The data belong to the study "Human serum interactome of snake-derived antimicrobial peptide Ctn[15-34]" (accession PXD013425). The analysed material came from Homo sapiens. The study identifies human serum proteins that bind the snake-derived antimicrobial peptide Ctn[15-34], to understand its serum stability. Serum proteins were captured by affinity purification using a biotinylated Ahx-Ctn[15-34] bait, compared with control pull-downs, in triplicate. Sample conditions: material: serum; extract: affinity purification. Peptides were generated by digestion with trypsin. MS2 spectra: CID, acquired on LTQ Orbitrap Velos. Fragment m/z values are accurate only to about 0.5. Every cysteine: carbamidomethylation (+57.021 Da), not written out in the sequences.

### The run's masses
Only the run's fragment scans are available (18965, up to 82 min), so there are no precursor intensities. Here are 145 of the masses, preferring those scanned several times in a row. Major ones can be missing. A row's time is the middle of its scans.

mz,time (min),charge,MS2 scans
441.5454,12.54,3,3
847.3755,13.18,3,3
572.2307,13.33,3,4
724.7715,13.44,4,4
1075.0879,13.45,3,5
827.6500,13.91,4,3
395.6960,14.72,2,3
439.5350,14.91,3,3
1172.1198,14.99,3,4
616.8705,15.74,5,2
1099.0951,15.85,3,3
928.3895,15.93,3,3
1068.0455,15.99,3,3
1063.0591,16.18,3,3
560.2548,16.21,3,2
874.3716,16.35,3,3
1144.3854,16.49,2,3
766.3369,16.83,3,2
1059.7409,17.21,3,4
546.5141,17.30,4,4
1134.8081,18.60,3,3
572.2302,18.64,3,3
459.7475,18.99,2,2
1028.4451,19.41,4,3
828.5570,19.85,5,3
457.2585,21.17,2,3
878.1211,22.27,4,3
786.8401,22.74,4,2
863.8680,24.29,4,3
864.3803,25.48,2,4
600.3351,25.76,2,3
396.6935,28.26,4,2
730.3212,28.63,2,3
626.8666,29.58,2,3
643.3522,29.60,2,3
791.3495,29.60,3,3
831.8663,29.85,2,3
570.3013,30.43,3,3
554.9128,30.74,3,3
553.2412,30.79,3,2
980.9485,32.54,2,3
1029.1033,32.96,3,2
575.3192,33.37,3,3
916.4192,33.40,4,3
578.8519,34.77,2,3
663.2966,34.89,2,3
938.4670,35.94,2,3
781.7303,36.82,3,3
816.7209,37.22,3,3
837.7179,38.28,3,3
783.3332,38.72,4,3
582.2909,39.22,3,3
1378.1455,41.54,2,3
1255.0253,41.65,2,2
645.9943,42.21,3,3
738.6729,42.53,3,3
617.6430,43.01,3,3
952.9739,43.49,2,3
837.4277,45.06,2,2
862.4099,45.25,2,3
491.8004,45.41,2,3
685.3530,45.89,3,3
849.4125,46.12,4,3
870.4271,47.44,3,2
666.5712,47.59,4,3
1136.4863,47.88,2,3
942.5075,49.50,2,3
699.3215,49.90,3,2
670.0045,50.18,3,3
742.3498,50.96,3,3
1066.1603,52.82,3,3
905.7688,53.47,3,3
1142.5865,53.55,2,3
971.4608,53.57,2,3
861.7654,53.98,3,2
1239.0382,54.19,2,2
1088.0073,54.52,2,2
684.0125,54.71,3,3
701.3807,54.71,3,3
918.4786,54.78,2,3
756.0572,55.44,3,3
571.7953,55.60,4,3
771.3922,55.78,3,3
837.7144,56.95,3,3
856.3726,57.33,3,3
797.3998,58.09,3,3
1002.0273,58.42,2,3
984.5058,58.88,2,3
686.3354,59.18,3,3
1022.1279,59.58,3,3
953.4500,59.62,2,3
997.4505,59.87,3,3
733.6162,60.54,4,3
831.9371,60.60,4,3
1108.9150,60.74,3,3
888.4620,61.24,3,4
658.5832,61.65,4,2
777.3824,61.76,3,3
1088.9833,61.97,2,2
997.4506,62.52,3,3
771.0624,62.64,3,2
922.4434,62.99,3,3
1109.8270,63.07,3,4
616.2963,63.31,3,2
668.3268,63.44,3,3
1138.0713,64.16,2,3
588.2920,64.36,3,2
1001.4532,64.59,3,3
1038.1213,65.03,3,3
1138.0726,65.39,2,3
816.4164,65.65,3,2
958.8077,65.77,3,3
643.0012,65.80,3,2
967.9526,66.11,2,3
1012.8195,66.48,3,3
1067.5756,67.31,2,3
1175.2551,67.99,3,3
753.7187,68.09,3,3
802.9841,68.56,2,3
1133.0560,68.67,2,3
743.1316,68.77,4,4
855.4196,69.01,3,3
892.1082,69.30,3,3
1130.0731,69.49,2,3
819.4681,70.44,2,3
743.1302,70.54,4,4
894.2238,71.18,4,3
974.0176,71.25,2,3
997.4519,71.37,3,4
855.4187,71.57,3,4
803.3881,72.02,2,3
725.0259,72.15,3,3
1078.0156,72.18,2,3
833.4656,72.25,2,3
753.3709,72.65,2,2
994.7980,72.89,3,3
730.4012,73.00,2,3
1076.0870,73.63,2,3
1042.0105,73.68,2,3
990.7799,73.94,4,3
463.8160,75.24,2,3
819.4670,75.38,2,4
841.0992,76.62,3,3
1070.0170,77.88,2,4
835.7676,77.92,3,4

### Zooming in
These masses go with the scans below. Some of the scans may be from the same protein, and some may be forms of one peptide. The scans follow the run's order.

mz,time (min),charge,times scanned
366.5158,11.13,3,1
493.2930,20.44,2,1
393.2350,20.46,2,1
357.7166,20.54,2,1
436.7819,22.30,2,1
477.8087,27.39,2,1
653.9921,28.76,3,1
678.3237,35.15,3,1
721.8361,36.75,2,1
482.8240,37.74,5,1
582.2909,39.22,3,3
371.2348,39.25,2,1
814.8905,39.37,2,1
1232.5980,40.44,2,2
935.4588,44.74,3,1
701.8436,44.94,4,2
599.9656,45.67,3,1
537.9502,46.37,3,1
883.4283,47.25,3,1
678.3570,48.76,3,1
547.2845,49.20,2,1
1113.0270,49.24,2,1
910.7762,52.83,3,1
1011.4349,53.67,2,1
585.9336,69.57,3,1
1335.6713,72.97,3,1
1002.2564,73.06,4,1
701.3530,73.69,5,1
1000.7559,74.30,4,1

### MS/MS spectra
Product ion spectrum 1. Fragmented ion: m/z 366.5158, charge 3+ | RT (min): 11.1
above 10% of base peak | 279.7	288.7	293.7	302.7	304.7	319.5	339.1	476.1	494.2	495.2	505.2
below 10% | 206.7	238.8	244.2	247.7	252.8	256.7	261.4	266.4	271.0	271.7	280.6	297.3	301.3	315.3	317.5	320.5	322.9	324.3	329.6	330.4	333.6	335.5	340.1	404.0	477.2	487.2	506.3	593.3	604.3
Assignments: 247.7: y4^2 | 297.3: y5^2 | 302.7: b5^2 | 476.1: b8^2 or y8^2 | 494.2: y4 | 495.2: y4 isotope | 505.2: b4 | 506.3: b4 isotope | 593.3: y5 | 604.3: b5
Plausible peptides:
* M(ox)KQTVEAM(ox)K (very high)
Protein: Inter-alpha-trypsin inhibitor heavy chain H2 (ITIH2, P19823)

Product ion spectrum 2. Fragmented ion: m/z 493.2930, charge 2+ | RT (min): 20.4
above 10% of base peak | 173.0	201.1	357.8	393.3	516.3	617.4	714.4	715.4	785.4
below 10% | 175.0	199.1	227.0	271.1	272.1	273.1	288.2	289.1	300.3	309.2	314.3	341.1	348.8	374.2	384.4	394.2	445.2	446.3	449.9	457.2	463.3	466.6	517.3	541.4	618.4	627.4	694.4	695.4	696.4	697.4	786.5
Assignments: 173.0: a2 | 175.0: y1 | 201.1: b2 | 272.1: b3 | 309.2: y6^2 | 348.8: y7-H2O^2 | 357.8: y7^2 | 374.2: y3 | 384.4: y8-H2O^2 | 393.3: y8^2 | 445.2: y4 | 446.3: y4 isotope | 449.9: y9^2 | 516.3: y5 | 517.3: y5 isotope | 617.4: y6 | 618.4: y6 isotope | 696.4: y7-H2O | 714.4: y7 | 715.4: y7 isotope | 785.4: y8 | 786.5: y8 isotope
Plausible peptides:
* SLAPTAAAKR (very high)
Protein: Inter-alpha-trypsin inhibitor heavy chain H2 (ITIH2, P19823)

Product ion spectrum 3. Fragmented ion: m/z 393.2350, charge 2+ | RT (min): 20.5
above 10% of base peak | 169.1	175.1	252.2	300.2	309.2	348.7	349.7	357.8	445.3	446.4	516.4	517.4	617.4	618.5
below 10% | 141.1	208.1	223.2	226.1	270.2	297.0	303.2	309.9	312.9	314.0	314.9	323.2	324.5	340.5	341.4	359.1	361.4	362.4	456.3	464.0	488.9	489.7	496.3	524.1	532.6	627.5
Against scan 2, the neutral mass is about 200.12 Da lighter. The peaks in common include that scan's y1, y4, y5, y6, y6^2 and y7^2.
Assignments: 141.1: a2 | 169.1: b2 | 175.1: y1 | 223.2: y4^2 | 252.2: b3-H2O | 270.2: b3 | 300.2: y6-H2O^2 | 303.2: y2 | 309.2: y6^2 | 323.2: b4-H2O | 357.8: y7^2 | 445.3: y4 | 446.4: y4 isotope | 516.4: y5 | 517.4: y5 isotope | 617.4: y6 | 618.5: y6 isotope
Plausible peptides:
* APTAAAKR (very high)
Protein: Inter-alpha-trypsin inhibitor heavy chain H2 (ITIH2, P19823)

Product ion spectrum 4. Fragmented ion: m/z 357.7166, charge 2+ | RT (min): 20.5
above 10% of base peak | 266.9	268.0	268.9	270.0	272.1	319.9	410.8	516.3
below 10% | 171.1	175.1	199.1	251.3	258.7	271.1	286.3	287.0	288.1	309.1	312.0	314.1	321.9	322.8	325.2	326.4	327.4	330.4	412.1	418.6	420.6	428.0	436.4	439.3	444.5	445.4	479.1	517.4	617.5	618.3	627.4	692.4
Against scan 3, the neutral mass is about 71.04 Da lighter. The peaks in common include scan 3's y1, y5 and y6. Shifted by that mass: scan 3's b3 to 199.1 (b2 here).
Assignments: 171.1: a2 | 175.1: y1 | 199.1: b2 | 286.3: y2-NH3 | 516.3: y5 | 517.4: y5 isotope | 617.5: y6
Plausible peptides:
* PTAAAKR (very high)
Protein: Inter-alpha-trypsin inhibitor heavy chain H2 (ITIH2, P19823)

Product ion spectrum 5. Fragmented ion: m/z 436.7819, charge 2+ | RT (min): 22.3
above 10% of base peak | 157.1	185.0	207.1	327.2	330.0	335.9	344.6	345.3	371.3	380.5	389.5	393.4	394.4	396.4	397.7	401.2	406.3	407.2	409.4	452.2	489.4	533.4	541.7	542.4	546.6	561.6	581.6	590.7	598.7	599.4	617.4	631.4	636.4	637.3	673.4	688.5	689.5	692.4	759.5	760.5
Assignments: 157.1: a2 | 380.5: y7^2 | 489.4: y4 | 617.4: y5 | 688.5: y6 | 689.5: y6 isotope | 759.5: y7
Plausible peptides:
* LAAQTIKK (very high)
Protein: Inter-alpha-trypsin inhibitor heavy chain H1 (ITIH1, P19827)

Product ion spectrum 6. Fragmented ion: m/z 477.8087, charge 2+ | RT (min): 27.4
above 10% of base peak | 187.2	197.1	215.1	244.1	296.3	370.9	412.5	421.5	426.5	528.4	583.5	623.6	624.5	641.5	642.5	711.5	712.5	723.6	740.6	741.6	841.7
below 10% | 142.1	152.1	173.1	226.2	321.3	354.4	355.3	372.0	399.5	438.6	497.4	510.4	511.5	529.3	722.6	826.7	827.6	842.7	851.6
Assignments: 187.2: a2 | 197.1: b2-H2O | 215.1: b2 | 226.2: y2-H2O | 244.1: y2 | 355.3: y3-NH3 | 370.9: y6^2 | 583.5: b5 | 711.5: b6 | 712.5: b6 isotope | 722.6: y6-H2O | 740.6: y6 | 741.6: y6 isotope
Plausible peptides:
* TLRLVQPK (very high)
Protein: PDZ domain-containing protein GIPC3 (GIPC3, Q8TF64)

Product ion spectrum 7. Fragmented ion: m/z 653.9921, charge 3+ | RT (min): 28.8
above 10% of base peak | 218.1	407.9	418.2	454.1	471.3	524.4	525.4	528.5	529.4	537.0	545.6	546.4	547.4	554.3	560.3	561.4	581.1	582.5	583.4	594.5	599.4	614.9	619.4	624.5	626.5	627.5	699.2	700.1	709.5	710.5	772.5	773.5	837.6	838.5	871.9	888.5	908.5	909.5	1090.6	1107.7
Assignments: 218.1: y2 | 418.2: y4 | 524.4: b5-H2O | 537.0: b11^2 or y10-H2O^2 | 546.4: y5 | 547.4: y5 isotope | 594.5: b12^2 | 599.4: b6 | 614.9: y12-H2O^2 | 627.5: y6-H2O | 773.5: y7 | 871.9: b17^2 | 888.5: y8 | 1090.6: y10
Plausible peptides:
* EGKQVGS(fo)GVTTDQVQAEAK (very low)
* (fo)-EGKQVGSGVTTDQVQAEAK (very low)
Protein: Immunoglobulin heavy constant mu (IGHM, P01871) (or a close relative), if the peptide is right

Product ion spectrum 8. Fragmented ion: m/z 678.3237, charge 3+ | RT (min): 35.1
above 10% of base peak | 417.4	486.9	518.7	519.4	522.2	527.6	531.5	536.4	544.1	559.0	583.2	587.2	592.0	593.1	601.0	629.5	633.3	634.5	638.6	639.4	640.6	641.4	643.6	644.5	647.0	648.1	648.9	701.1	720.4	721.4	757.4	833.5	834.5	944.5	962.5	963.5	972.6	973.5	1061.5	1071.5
Assignments: 417.4: y7^2 | 486.9: b9^2 | 519.4: y4 | 531.5: y9^2 | 536.4: b10^2 | 592.0: b11-H2O^2 | 601.0: b11^2 | 629.5: b6 | 633.3: y5 | 634.5: y5 isotope | 701.1: b13^2 | 720.4: y6 | 721.4: y6 isotope | 757.4: b7 | 833.5: y7 | 834.5: y7 isotope | 962.5: y8 | 963.5: y8 isotope | 972.6: b9 | 973.5: b9 isotope | 1061.5: y9 | 1071.5: b10
Plausible peptides:
* IHSGSFQSQVELSNDQEK (high)
Protein: Apolipoprotein B-100 (APOB, P04114)

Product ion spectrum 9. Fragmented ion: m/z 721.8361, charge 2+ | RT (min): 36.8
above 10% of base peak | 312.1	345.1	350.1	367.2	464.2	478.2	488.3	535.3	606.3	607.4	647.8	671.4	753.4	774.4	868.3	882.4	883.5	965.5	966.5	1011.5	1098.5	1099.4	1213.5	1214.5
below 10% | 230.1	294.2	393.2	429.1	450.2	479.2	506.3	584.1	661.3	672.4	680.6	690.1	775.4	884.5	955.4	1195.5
Assignments: 230.1: b2 | 345.1: b3 | 393.2: y3 | 464.2: y4 | 506.3: y9^2 | 535.3: y5 | 606.3: y6 | 671.4: y12^2 | 753.4: y7 | 882.4: y8 | 883.5: y8 isotope | 1011.5: y9 | 1098.5: y10 | 1099.4: y10 isotope | 1195.5: y11-H2O | 1213.5: y11 | 1214.5: y11 isotope
Plausible peptides:
* TKN(deam)SEEFAAAMSR (very high)
Protein: Apolipoprotein B-100 (APOB, P04114)

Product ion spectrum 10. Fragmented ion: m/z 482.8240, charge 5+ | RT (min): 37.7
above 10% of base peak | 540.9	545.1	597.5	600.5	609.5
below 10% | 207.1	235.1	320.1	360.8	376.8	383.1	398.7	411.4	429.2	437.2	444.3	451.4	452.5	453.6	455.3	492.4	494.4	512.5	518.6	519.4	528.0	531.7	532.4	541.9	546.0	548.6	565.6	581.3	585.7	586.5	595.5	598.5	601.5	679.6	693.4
Assignments: 207.1: a2 | 235.1: b2 | 383.1: y3 | 437.2: b4 | 540.9: y9^2 | 597.5: y10^2 | 600.5: b10-H2O^2 | 609.5: b10^2 | 693.4: y5
Plausible peptides:
* AYSDM(ox)REANYIGSDKYFHAR (high)
Protein: Serum amyloid A-2 protein (SAA2, P0DJI9) (or a close relative)

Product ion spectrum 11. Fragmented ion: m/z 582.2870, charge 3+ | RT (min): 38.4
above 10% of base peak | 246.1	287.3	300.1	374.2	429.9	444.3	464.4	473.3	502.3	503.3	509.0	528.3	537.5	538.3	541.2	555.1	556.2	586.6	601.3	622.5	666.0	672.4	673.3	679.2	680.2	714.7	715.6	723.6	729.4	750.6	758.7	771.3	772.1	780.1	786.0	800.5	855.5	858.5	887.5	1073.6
Assignments: 429.9: b8^2 | 444.3: y8^2 | 502.3: y4 or b5 | 509.0: y9^2 | 622.5: y11^2 or b12^2 | 729.4: b7 | 786.0: b15^2 | 858.5: b8 | 887.5: y8
Plausible peptides:
* (ac)-MEGAAAREARGTETPR (low)
Protein: PDZ domain-containing protein GIPC3 (GIPC3, Q8TF64), if the peptide is right

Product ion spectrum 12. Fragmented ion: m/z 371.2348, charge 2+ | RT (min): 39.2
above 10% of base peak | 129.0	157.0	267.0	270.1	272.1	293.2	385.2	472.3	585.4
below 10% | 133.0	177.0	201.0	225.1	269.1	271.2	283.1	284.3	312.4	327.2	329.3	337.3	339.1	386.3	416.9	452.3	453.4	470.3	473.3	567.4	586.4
Assignments: 129.0: a2 | 157.0: b2 | 270.1: b3 | 272.1: y2 | 293.2: y5^2 | 329.3: a4 | 339.1: b4-H2O | 385.2: y3 | 386.3: y3 isotope | 452.3: b5-H2O | 453.4: b5-H2O isotope | 470.3: b5 | 472.3: y4 | 473.3: y4 isotope | 585.4: y5 | 586.4: y5 isotope
Plausible peptides:
* GVISIPR (high)
Protein: Apolipoprotein B-100 (APOB, P04114)

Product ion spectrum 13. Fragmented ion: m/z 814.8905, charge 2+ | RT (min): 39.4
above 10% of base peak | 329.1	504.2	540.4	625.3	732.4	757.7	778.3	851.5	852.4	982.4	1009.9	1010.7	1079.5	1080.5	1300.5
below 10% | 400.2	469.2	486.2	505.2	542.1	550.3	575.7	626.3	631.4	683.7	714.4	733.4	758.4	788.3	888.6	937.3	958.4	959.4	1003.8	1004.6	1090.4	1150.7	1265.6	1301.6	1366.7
Assignments: 329.1: y3 | 400.2: y4 | 540.4: y10^2 | 550.3: b5 | 575.7: y11^2 | 625.3: y6 | 626.3: y6 isotope | 778.3: b7 | 851.5: y8 | 852.4: y8 isotope | 982.4: y9 | 1004.6: b9 | 1079.5: y10 | 1080.5: y10 isotope | 1150.7: y11 | 1265.6: y12 | 1300.5: b12 | 1301.6: b12 isotope | 1366.7: y13
Plausible peptides:
* YVTS(fo)APMPEPQAPGR (moderate)
* YVT(fo)SAPMPEPQAPGR (very low)
Protein: Immunoglobulin heavy constant mu (IGHM, P01871) (or a close relative)

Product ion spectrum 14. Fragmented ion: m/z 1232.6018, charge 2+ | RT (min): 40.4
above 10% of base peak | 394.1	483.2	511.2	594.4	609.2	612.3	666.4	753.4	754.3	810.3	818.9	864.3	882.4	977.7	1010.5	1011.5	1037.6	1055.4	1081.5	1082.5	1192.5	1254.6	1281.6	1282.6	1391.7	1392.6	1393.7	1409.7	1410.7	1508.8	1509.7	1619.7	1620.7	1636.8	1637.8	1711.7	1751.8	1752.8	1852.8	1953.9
Assignments: 394.1: b5-H2O or y3-NH3 | 483.2: a6 | 511.2: b6 | 594.4: b7-H2O | 609.2: y5 | 612.3: b7 | 666.4: y6 | 753.4: y7 | 754.3: y7 isotope | 810.3: b9-H2O | 818.9: y15^2 | 864.3: y8-H2O | 882.4: y8 | 977.7: y18^2 | 1010.5: y9 | 1011.5: y9 isotope | 1055.4: b11 | 1081.5: y10 | 1082.5: y10 isotope | 1192.5: y11-H2O | 1254.6: b13 | 1281.6: y12 | 1282.6: y12 isotope | 1391.7: y13-H2O | 1392.6: y13-NH3 | 1393.7: y13-NH3 isotope | 1409.7: y13 | 1410.7: y13 isotope | 1508.8: y14 | 1509.7: y14 isotope | 1619.7: y15-NH3 | 1620.7: y15-NH3 isotope | 1636.8: y15 | 1637.8: y15 isotope | 1711.7: b17 | 1751.8: y16 | 1752.8: y16 isotope | 1852.8: y17 | 1953.9: y18
Plausible peptides:
* (pyro)-QVGSGVTTDQVQAEAKESGPTTYK (high)
Protein: Immunoglobulin heavy constant mu (IGHM, P01871) (or a close relative)

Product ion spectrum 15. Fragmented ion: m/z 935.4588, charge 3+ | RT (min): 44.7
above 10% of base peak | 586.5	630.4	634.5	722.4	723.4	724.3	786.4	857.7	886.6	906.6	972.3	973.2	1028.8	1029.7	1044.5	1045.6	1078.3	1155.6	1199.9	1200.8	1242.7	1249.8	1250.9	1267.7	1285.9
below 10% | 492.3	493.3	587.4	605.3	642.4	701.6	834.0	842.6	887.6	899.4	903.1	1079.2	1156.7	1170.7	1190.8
Assignments: 642.4: y5 | 834.0: y22^3 | 886.6: y7 | 906.6: y16-H2O^2 | 972.3: y17^2 | 1028.8: y18^2 | 1044.5: y9 | 1045.6: y9 isotope | 1078.3: y19^2 | 1155.6: y10-NH3 | 1156.7: y10-NH3 isotope | 1199.9: y21^2 or b22^2 | 1249.8: b23^2 | 1285.9: y23^2
Plausible peptides:
* YAATS(fo)QVLLPSKDVMQGTDEHVVCK (very low)
* YAAT(fo)SQVLLPSKDVMQGTDEHVVCK (very low)
Protein: Immunoglobulin heavy constant mu (IGHM, P01871), if the peptide is right

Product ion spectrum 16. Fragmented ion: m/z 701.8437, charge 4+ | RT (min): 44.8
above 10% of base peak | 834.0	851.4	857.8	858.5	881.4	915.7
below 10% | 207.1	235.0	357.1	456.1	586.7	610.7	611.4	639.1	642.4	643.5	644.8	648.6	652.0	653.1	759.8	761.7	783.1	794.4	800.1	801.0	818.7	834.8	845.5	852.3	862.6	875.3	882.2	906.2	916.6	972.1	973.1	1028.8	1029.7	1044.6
Assignments: 207.1: a2 | 235.0: b2 | 610.7: y16^3 | 642.4: y5 | 834.0: y22^3 | 851.4: y23-H2O^3 | 857.8: y23^3 | 862.6: b8 | 881.4: b16^2 or y24^3 | 915.7: y16^2 | 972.1: y17^2 | 1028.8: y18^2
Plausible peptides:
* YAATS(fo)QVLLPSKDVMQGTDEHVVCK (low)
* YAAT(fo)SQVLLPSKDVMQGTDEHVVCK (very low)
* (fo)-YAATSQVLLPSKDVMQGTDEHVVCK (very low)
Protein: Immunoglobulin heavy constant mu (IGHM, P01871)

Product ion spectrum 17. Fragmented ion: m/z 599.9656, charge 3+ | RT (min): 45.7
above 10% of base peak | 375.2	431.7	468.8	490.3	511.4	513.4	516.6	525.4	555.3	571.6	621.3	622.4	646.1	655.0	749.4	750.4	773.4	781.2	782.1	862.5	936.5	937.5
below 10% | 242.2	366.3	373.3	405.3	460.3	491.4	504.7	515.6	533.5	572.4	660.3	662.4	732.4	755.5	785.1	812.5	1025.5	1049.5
Assignments: 375.2: y3 | 431.7: y7^2 | 468.8: b8^2 | 490.3: y4 | 491.4: y4 isotope | 513.4: y8^2 | 525.4: b9^2 | 621.3: y5 | 622.4: y5 isotope | 655.0: b11^2 | 660.3: b6 | 732.4: y12-H2O^2 or y6-NH3 | 749.4: y6 | 750.4: y6 isotope | 773.4: b7 | 785.1: y13^2 | 812.5: b14^2 | 862.5: y7 | 936.5: b8 | 937.5: b8 isotope | 1025.5: y8 | 1049.5: b9
Plausible peptides:
* DNSKNTLYLQMN(deam)SLR (high)
Protein: Immunoglobulin heavy variable 3-23 (IGHV3-23, P01764) (or a close relative)

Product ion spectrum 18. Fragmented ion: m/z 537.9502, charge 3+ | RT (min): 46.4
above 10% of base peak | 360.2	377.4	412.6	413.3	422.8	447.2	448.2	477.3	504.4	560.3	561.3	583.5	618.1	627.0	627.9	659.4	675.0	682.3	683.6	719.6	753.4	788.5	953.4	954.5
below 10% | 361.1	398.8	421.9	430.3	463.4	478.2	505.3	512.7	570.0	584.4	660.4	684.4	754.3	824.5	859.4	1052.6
Assignments: 360.2: y3 | 361.1: y3 isotope | 377.4: b8^2 | 412.6: b9^2 | 447.2: y4 | 448.2: y4 isotope | 477.3: b10^2 | 560.3: y5 | 561.3: y5 isotope | 583.5: b12^2 | 627.0: b13^2 | 659.4: y6 | 660.4: y6 isotope | 675.0: b14-H2O^2 | 682.3: b7 | 683.6: b14^2 | 719.6: b15^2 or y15-H2O^2 | 753.4: b8 | 754.3: b8 isotope | 788.5: y7 | 824.5: b9 | 859.4: y8 | 953.4: b10 | 954.5: b10 isotope | 1052.6: b11
Plausible peptides:
* RGPGGAWAAEVISNAR (very high)
Protein: Serum amyloid A-2 protein (SAA2, P0DJI9)

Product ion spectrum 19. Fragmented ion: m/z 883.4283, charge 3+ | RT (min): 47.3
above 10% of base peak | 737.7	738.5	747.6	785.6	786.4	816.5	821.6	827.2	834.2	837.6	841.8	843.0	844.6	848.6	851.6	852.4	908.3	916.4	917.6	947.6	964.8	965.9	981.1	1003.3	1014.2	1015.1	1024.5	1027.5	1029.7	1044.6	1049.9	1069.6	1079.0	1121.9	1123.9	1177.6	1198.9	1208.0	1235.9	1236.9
Assignments: 737.7: b14^2 | 816.5: b8-H2O | 834.2: b8 | 851.6: y15^2 | 916.4: y8 | 917.6: y8 isotope | 947.6: b9 | 964.8: y17^2 | 1014.2: y18^2 | 1027.5: b10-NH3 or y9-NH3 | 1044.6: b10 or y9 | 1121.9: y20^2 | 1235.9: b23^2
Plausible peptides:
* YAATSQVLLPSKDVMQGTDEHVVC (high)
Protein: Immunoglobulin heavy constant mu (IGHM, P01871)

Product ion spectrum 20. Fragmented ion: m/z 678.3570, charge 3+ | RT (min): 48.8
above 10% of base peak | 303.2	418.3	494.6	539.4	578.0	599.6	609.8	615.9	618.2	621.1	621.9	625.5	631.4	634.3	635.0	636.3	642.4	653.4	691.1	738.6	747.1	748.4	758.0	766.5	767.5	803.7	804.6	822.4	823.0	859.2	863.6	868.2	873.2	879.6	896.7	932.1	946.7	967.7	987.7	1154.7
Assignments: 539.4: y4 | 578.0: b10^2 | 618.2: y10^2 | 621.9: y15^3 | 625.5: b11-H2O^2 | 634.3: b11^2 | 636.3: y5-NH3 | 642.4: a6 | 653.4: y5 | 691.1: b12^2 | 747.1: y12^2 | 748.4: b13^2 or y6-H2O | 766.5: y6 | 767.5: y6 isotope | 803.7: y13^2 | 859.2: y14-H2O^2 | 868.2: y14^2 | 879.6: y7 | 932.1: y15^2 | 967.7: y16^2 | 1154.7: b10
Plausible peptides:
* VAQELEEKLNILNNN(deam)YK (low)
* VAQELEEKLNILNN(deam)NYK (very low)
* VAQELEEKLNILN(deam)NNYK (very low)
Protein: Apolipoprotein L1 (APOL1, O14791)

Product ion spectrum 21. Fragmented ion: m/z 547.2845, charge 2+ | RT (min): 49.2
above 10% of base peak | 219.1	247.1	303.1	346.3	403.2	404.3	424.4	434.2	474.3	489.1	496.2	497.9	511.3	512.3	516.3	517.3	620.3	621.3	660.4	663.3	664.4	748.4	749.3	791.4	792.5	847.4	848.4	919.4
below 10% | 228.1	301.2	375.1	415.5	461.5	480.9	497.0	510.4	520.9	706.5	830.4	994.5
Assignments: 219.1: a2 | 247.1: b2 | 303.1: y2 | 346.3: b3 | 424.4: y6^2 | 434.2: y3 | 474.3: b4 | 497.9: y7^2 | 620.3: y4 | 621.3: y4 isotope | 660.4: b5 | 748.4: y5 | 749.3: y5 isotope | 791.4: b6 | 830.4: y6-NH3 | 847.4: y6 | 848.4: y6 isotope | 919.4: b7 | 994.5: y7
Plausible peptides:
* VFVQWMQR (very high)
Protein: Immunoglobulin heavy constant mu (IGHM, P01871) (or a close relative)

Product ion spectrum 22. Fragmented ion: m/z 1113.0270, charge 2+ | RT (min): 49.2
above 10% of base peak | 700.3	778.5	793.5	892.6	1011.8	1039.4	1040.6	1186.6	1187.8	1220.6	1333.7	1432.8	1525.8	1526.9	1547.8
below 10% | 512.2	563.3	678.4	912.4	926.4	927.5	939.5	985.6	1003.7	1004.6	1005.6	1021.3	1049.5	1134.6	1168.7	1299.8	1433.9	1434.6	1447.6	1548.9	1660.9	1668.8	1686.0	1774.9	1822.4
Assignments: 512.2: a5 | 700.3: b6 | 778.5: y7 | 926.4: b8 | 927.5: b8 isotope | 1004.6: b18^2 | 1039.4: b9 | 1040.6: b9 isotope | 1168.7: y11-H2O | 1186.6: y11 | 1187.8: y11 isotope | 1299.8: y12 | 1447.6: b13 | 1525.8: y14 | 1526.9: y14 isotope | 1668.8: y15-NH3 | 1686.0: y15
Plausible peptides:
* SDAEHCPELPPVDNSIFVAK (high)
Protein: C4b-binding protein beta chain (C4BPB, P20851)

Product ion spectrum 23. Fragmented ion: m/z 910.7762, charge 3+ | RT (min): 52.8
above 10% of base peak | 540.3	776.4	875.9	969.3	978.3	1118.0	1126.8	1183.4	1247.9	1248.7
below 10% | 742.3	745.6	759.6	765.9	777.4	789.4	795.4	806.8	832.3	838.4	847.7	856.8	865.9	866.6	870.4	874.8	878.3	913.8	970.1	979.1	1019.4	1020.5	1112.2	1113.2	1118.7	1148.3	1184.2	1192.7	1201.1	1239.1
Assignments: 540.3: b5 | 776.4: y7 | 777.4: y7 isotope | 856.8: b16^2 | 913.8: b17^2 | 978.3: b18^2 | 1019.4: y9 | 1020.5: y9 isotope | 1118.0: b21-H2O^2 or b21-NH3^2 | 1118.7: y10 | 1126.8: b21^2 | 1183.4: b22^2 | 1201.1: y22^2 | 1247.9: b23^2
Plausible peptides:
* VTEPISAESGEQVERVNEPSILEMS (high)
Protein: Apolipoprotein L1 (APOL1, O14791)

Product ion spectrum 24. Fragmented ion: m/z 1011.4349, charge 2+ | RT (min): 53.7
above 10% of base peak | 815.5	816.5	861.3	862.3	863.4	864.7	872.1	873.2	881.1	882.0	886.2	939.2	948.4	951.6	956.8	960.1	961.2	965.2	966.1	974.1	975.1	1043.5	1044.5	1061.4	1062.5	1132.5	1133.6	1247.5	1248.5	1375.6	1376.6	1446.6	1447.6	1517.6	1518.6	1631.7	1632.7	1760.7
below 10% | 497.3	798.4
Assignments: 816.5: b16^2 | 861.3: b8 | 862.3: b8 isotope | 881.1: b17^2 | 948.4: b9 | 974.1: b18^2 | 1061.4: b10 | 1062.5: b10 isotope | 1132.5: b11 | 1133.6: b11 isotope | 1247.5: b12 | 1248.5: b12 isotope | 1375.6: b13 | 1376.6: b13 isotope | 1446.6: b14 | 1447.6: b14 isotope | 1517.6: b15 | 1518.6: b15 isotope | 1631.7: b16 | 1760.7: b17
Plausible peptides:
* FFGHGAEDSLADQAANEWG (very high)
Protein: Serum amyloid A-1 protein (SAA1, P0DJI8)

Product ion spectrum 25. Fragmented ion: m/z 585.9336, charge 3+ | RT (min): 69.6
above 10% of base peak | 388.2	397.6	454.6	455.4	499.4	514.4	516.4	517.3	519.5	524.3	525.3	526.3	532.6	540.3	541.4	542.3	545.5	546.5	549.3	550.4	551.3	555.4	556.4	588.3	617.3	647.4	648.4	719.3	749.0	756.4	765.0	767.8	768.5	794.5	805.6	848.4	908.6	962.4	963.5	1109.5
Assignments: 388.2: b3 or y3 | 516.4: y4 | 519.5: y8^2 | 546.5: b9-H2O^2 | 555.4: b9^2 | 588.3: b5 | 647.4: y5 | 648.4: y5 isotope | 719.3: b6 | 749.0: b12^2 | 765.0: y12^2 | 794.5: y6 | 805.6: b13^2 | 848.4: b7 | 908.6: y7 | 962.4: b8 | 963.5: b8 isotope | 1109.5: b9
Plausible peptides:
* NLCEAMENFMQQLK (very high)
Protein: C4b-binding protein beta chain (C4BPB, P20851)

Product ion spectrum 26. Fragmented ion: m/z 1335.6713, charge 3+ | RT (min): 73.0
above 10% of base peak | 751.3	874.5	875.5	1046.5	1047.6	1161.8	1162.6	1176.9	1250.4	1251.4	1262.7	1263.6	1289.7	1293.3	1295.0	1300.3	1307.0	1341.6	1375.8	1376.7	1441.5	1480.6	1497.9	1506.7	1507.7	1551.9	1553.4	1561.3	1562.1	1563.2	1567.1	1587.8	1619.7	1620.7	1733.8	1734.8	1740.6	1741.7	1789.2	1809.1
Assignments: 874.5: y8 | 875.5: y8 isotope | 1046.5: y10 | 1047.6: y10 isotope | 1161.8: y11 | 1250.4: b23^2 | 1262.7: y12 | 1263.6: y12 isotope | 1307.0: b24-H2O^2 or b12-H2O | 1341.6: y25^2 | 1375.8: y13 | 1376.7: y13 isotope | 1441.5: y27^2 | 1480.6: b27^2 | 1506.7: y14 | 1507.7: y14 isotope | 1561.3: y29-H2O^2 or y29-NH3^2 | 1619.7: y30^2 or y15 | 1740.6: y32^2
Plausible peptides:
* GIEILNQVQESLPELSNHASILIMLTDGDPTEGVTDR (high)
Protein: Inter-alpha-trypsin inhibitor heavy chain H1 (ITIH1, P19827)

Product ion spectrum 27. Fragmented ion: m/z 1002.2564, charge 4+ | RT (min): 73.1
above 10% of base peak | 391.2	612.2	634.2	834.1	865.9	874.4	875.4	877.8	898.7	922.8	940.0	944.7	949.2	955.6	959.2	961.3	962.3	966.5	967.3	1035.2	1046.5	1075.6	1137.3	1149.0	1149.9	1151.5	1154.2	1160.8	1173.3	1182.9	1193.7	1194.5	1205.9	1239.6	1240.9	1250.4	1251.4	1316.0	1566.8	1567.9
Assignments: 391.2: y3 | 874.4: y8 | 875.4: y8 isotope | 955.6: y27-H2O^3 | 1046.5: y10 | 1194.5: b22^2 | 1250.4: b23^2 | 1316.0: b24^2 | 1566.8: b29^2
Plausible peptides:
* GIEILNQVQESLPELSN(deam)HASILIMLTDGDPTEGVTDR (very low)
* GIEILN(deam)QVQESLPELSNHASILIMLTDGDPTEGVTDR (very low)
* GIEILNQVQESLPELSNHASILIMLTDGDPTEGVTDR selected as M+1 (very low)
* GIEILNQVQ(deam)ESLPELSNHASILIMLTDGDPTEGVTDR (very low)
Protein: Inter-alpha-trypsin inhibitor heavy chain H1 (ITIH1, P19827), if the peptide is right

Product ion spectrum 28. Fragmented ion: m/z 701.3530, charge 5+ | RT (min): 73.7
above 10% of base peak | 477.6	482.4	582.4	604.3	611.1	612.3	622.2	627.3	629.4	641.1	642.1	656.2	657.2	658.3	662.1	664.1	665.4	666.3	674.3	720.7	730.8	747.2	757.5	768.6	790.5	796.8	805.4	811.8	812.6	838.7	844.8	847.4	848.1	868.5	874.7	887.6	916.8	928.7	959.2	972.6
Against scan 8, the neutral mass is about 1469.78 Da heavier. Recurring here: scan 8's b6, b7 and b9.
Assignments: 482.4: y4 or b5 | 629.4: b6 | 641.1: y12^2 | 730.8: y20^3 | 757.5: b7 | 768.6: y21^3 | 811.8: y22^3 or y7 | 844.8: y23^3 or b8 | 868.5: y8 | 972.6: b9
Plausible peptides:
* IHSGSFQSQVELSNDQEKAHLDIAGSLEGHLR (high)
Protein: Apolipoprotein B-100 (APOB, P04114)

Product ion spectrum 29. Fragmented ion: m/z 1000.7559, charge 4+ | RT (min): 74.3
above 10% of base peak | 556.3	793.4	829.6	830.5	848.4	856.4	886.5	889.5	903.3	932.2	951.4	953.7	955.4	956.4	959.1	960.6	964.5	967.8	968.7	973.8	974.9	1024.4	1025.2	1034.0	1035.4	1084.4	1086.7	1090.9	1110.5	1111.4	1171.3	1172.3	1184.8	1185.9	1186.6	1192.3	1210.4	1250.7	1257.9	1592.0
Assignments: 556.3: y6 | 886.5: y10 | 903.3: b14^2 | 967.8: b15^2 or y21-H2O^2 | 973.8: y11 | 974.9: y11 isotope | 1024.4: b16^2 or y22-H2O^2 | 1086.7: y12 | 1171.3: y24^2 | 1592.0: b28-H2O^2
Plausible peptides:
* NDFFLHYIFM(ox)ENAFELPTGAGLQLQISSSGVIAPGAK selected as M+1 (low)
Protein: Apolipoprotein B-100 (APOB, P04114), if the peptide is right

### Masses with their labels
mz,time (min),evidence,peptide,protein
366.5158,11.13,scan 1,M(ox)KQTVEAM(ox)K,ITIH2
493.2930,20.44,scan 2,SLAPTAAAKR,ITIH2
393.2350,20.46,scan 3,APTAAAKR,ITIH2
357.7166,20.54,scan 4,PTAAAKR,ITIH2
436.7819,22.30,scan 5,LAAQTIKK,ITIH1
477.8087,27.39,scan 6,TLRLVQPK,GIPC3
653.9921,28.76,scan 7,EGKQVGS(fo)GVTTDQVQAEAK (only a guess),"IGHM (or a close relative), if the peptide is right"
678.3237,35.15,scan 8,IHSGSFQSQVELSNDQEK,APOB
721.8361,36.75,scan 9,TKN(deam)SEEFAAAMSR,APOB
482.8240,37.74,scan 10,AYSDM(ox)REANYIGSDKYFHAR,SAA2 (or a close relative)
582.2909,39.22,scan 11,(ac)-MEGAAAREARGTETPR (only a guess),"GIPC3, if the peptide is right"
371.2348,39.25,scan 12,GVISIPR,APOB
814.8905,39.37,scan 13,YVTS(fo)APMPEPQAPGR (site uncertain),IGHM (or a close relative)
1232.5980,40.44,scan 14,(pyro)-QVGSGVTTDQVQAEAKESGPTTYK,IGHM (or a close relative)
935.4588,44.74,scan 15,YAATS(fo)QVLLPSKDVMQGTDEHVVCK (only a guess),"IGHM, if the peptide is right"
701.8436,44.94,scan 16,YAATS(fo)QVLLPSKDVMQGTDEHVVCK (site uncertain),IGHM
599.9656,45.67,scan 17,DNSKNTLYLQMN(deam)SLR,IGHV3-23 (or a close relative)
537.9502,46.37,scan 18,RGPGGAWAAEVISNAR,SAA2
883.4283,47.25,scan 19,YAATSQVLLPSKDVMQGTDEHVVC,IGHM
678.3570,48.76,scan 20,VAQELEEKLNILNNN(deam)YK (site uncertain),APOL1
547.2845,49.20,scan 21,VFVQWMQR,IGHM (or a close relative)
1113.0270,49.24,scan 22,SDAEHCPELPPVDNSIFVAK,C4BPB
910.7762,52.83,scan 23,VTEPISAESGEQVERVNEPSILEMS,APOL1
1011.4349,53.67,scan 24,FFGHGAEDSLADQAANEWG,SAA1
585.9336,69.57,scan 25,NLCEAMENFMQQLK,C4BPB
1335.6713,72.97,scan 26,GIEILNQVQESLPELSNHASILIMLTDGDPTEGVTDR,ITIH1
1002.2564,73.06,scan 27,GIEILNQVQESLPELSN(deam)HASILIMLTDGDPTEGVTDR (only a guess),"ITIH1, if the peptide is right"
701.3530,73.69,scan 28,IHSGSFQSQVELSNDQEKAHLDIAGSLEGHLR,APOB
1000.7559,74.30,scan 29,NDFFLHYIFM(ox)ENAFELPTGAGLQLQISSSGVIAPGAK selected as M+1 (uncertain),"APOB, if the peptide is right"

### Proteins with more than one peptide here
- Scans 1, 2, 3 and 4: 4 peptides of Inter-alpha-trypsin inhibitor heavy chain H2 (ITIH2, P19823). These scans cover residues 326-334 and 597-606 of its 946 residues.
- Scans 5 and 26: 2 peptides of Inter-alpha-trypsin inhibitor heavy chain H1 (ITIH1, P19827). These scans cover residues 216-223 and 377-413 of its 911 residues. Scan 27 may belong here too.
- Scans 8, 9, 12 and 28: 4 peptides of Apolipoprotein B-100 (APOB, P04114). These scans cover residues 116-128, 1122-1128 and 3639-3670 of its 4563 residues. Scan 29 may belong here too.
- Scans 10 and 18: 2 peptides of Serum amyloid A-2 protein (SAA2, P0DJI9). These scans cover residues 38-57 and 65-80 of its 122 residues. 1 of the peptides could also come from a close relative.
- Scans 13, 14, 16, 19 and 21: 5 peptides of Immunoglobulin heavy constant mu (IGHM, P01871). These scans cover residues 65-89, 154-177, 361-368 and 377-391 of its 474 residues. 3 of the peptides could also come from a close relative. Scans 7 and 15 may belong here too.
- Scans 20 and 23: 2 peptides of Apolipoprotein L1 (APOL1, O14791). These scans cover residues 306-330 and 374-390 of its 398 residues.
- Scans 22 and 25: 2 peptides of C4b-binding protein beta chain (C4BPB, P20851). These scans cover residues 18-37 and 214-227 of its 252 residues.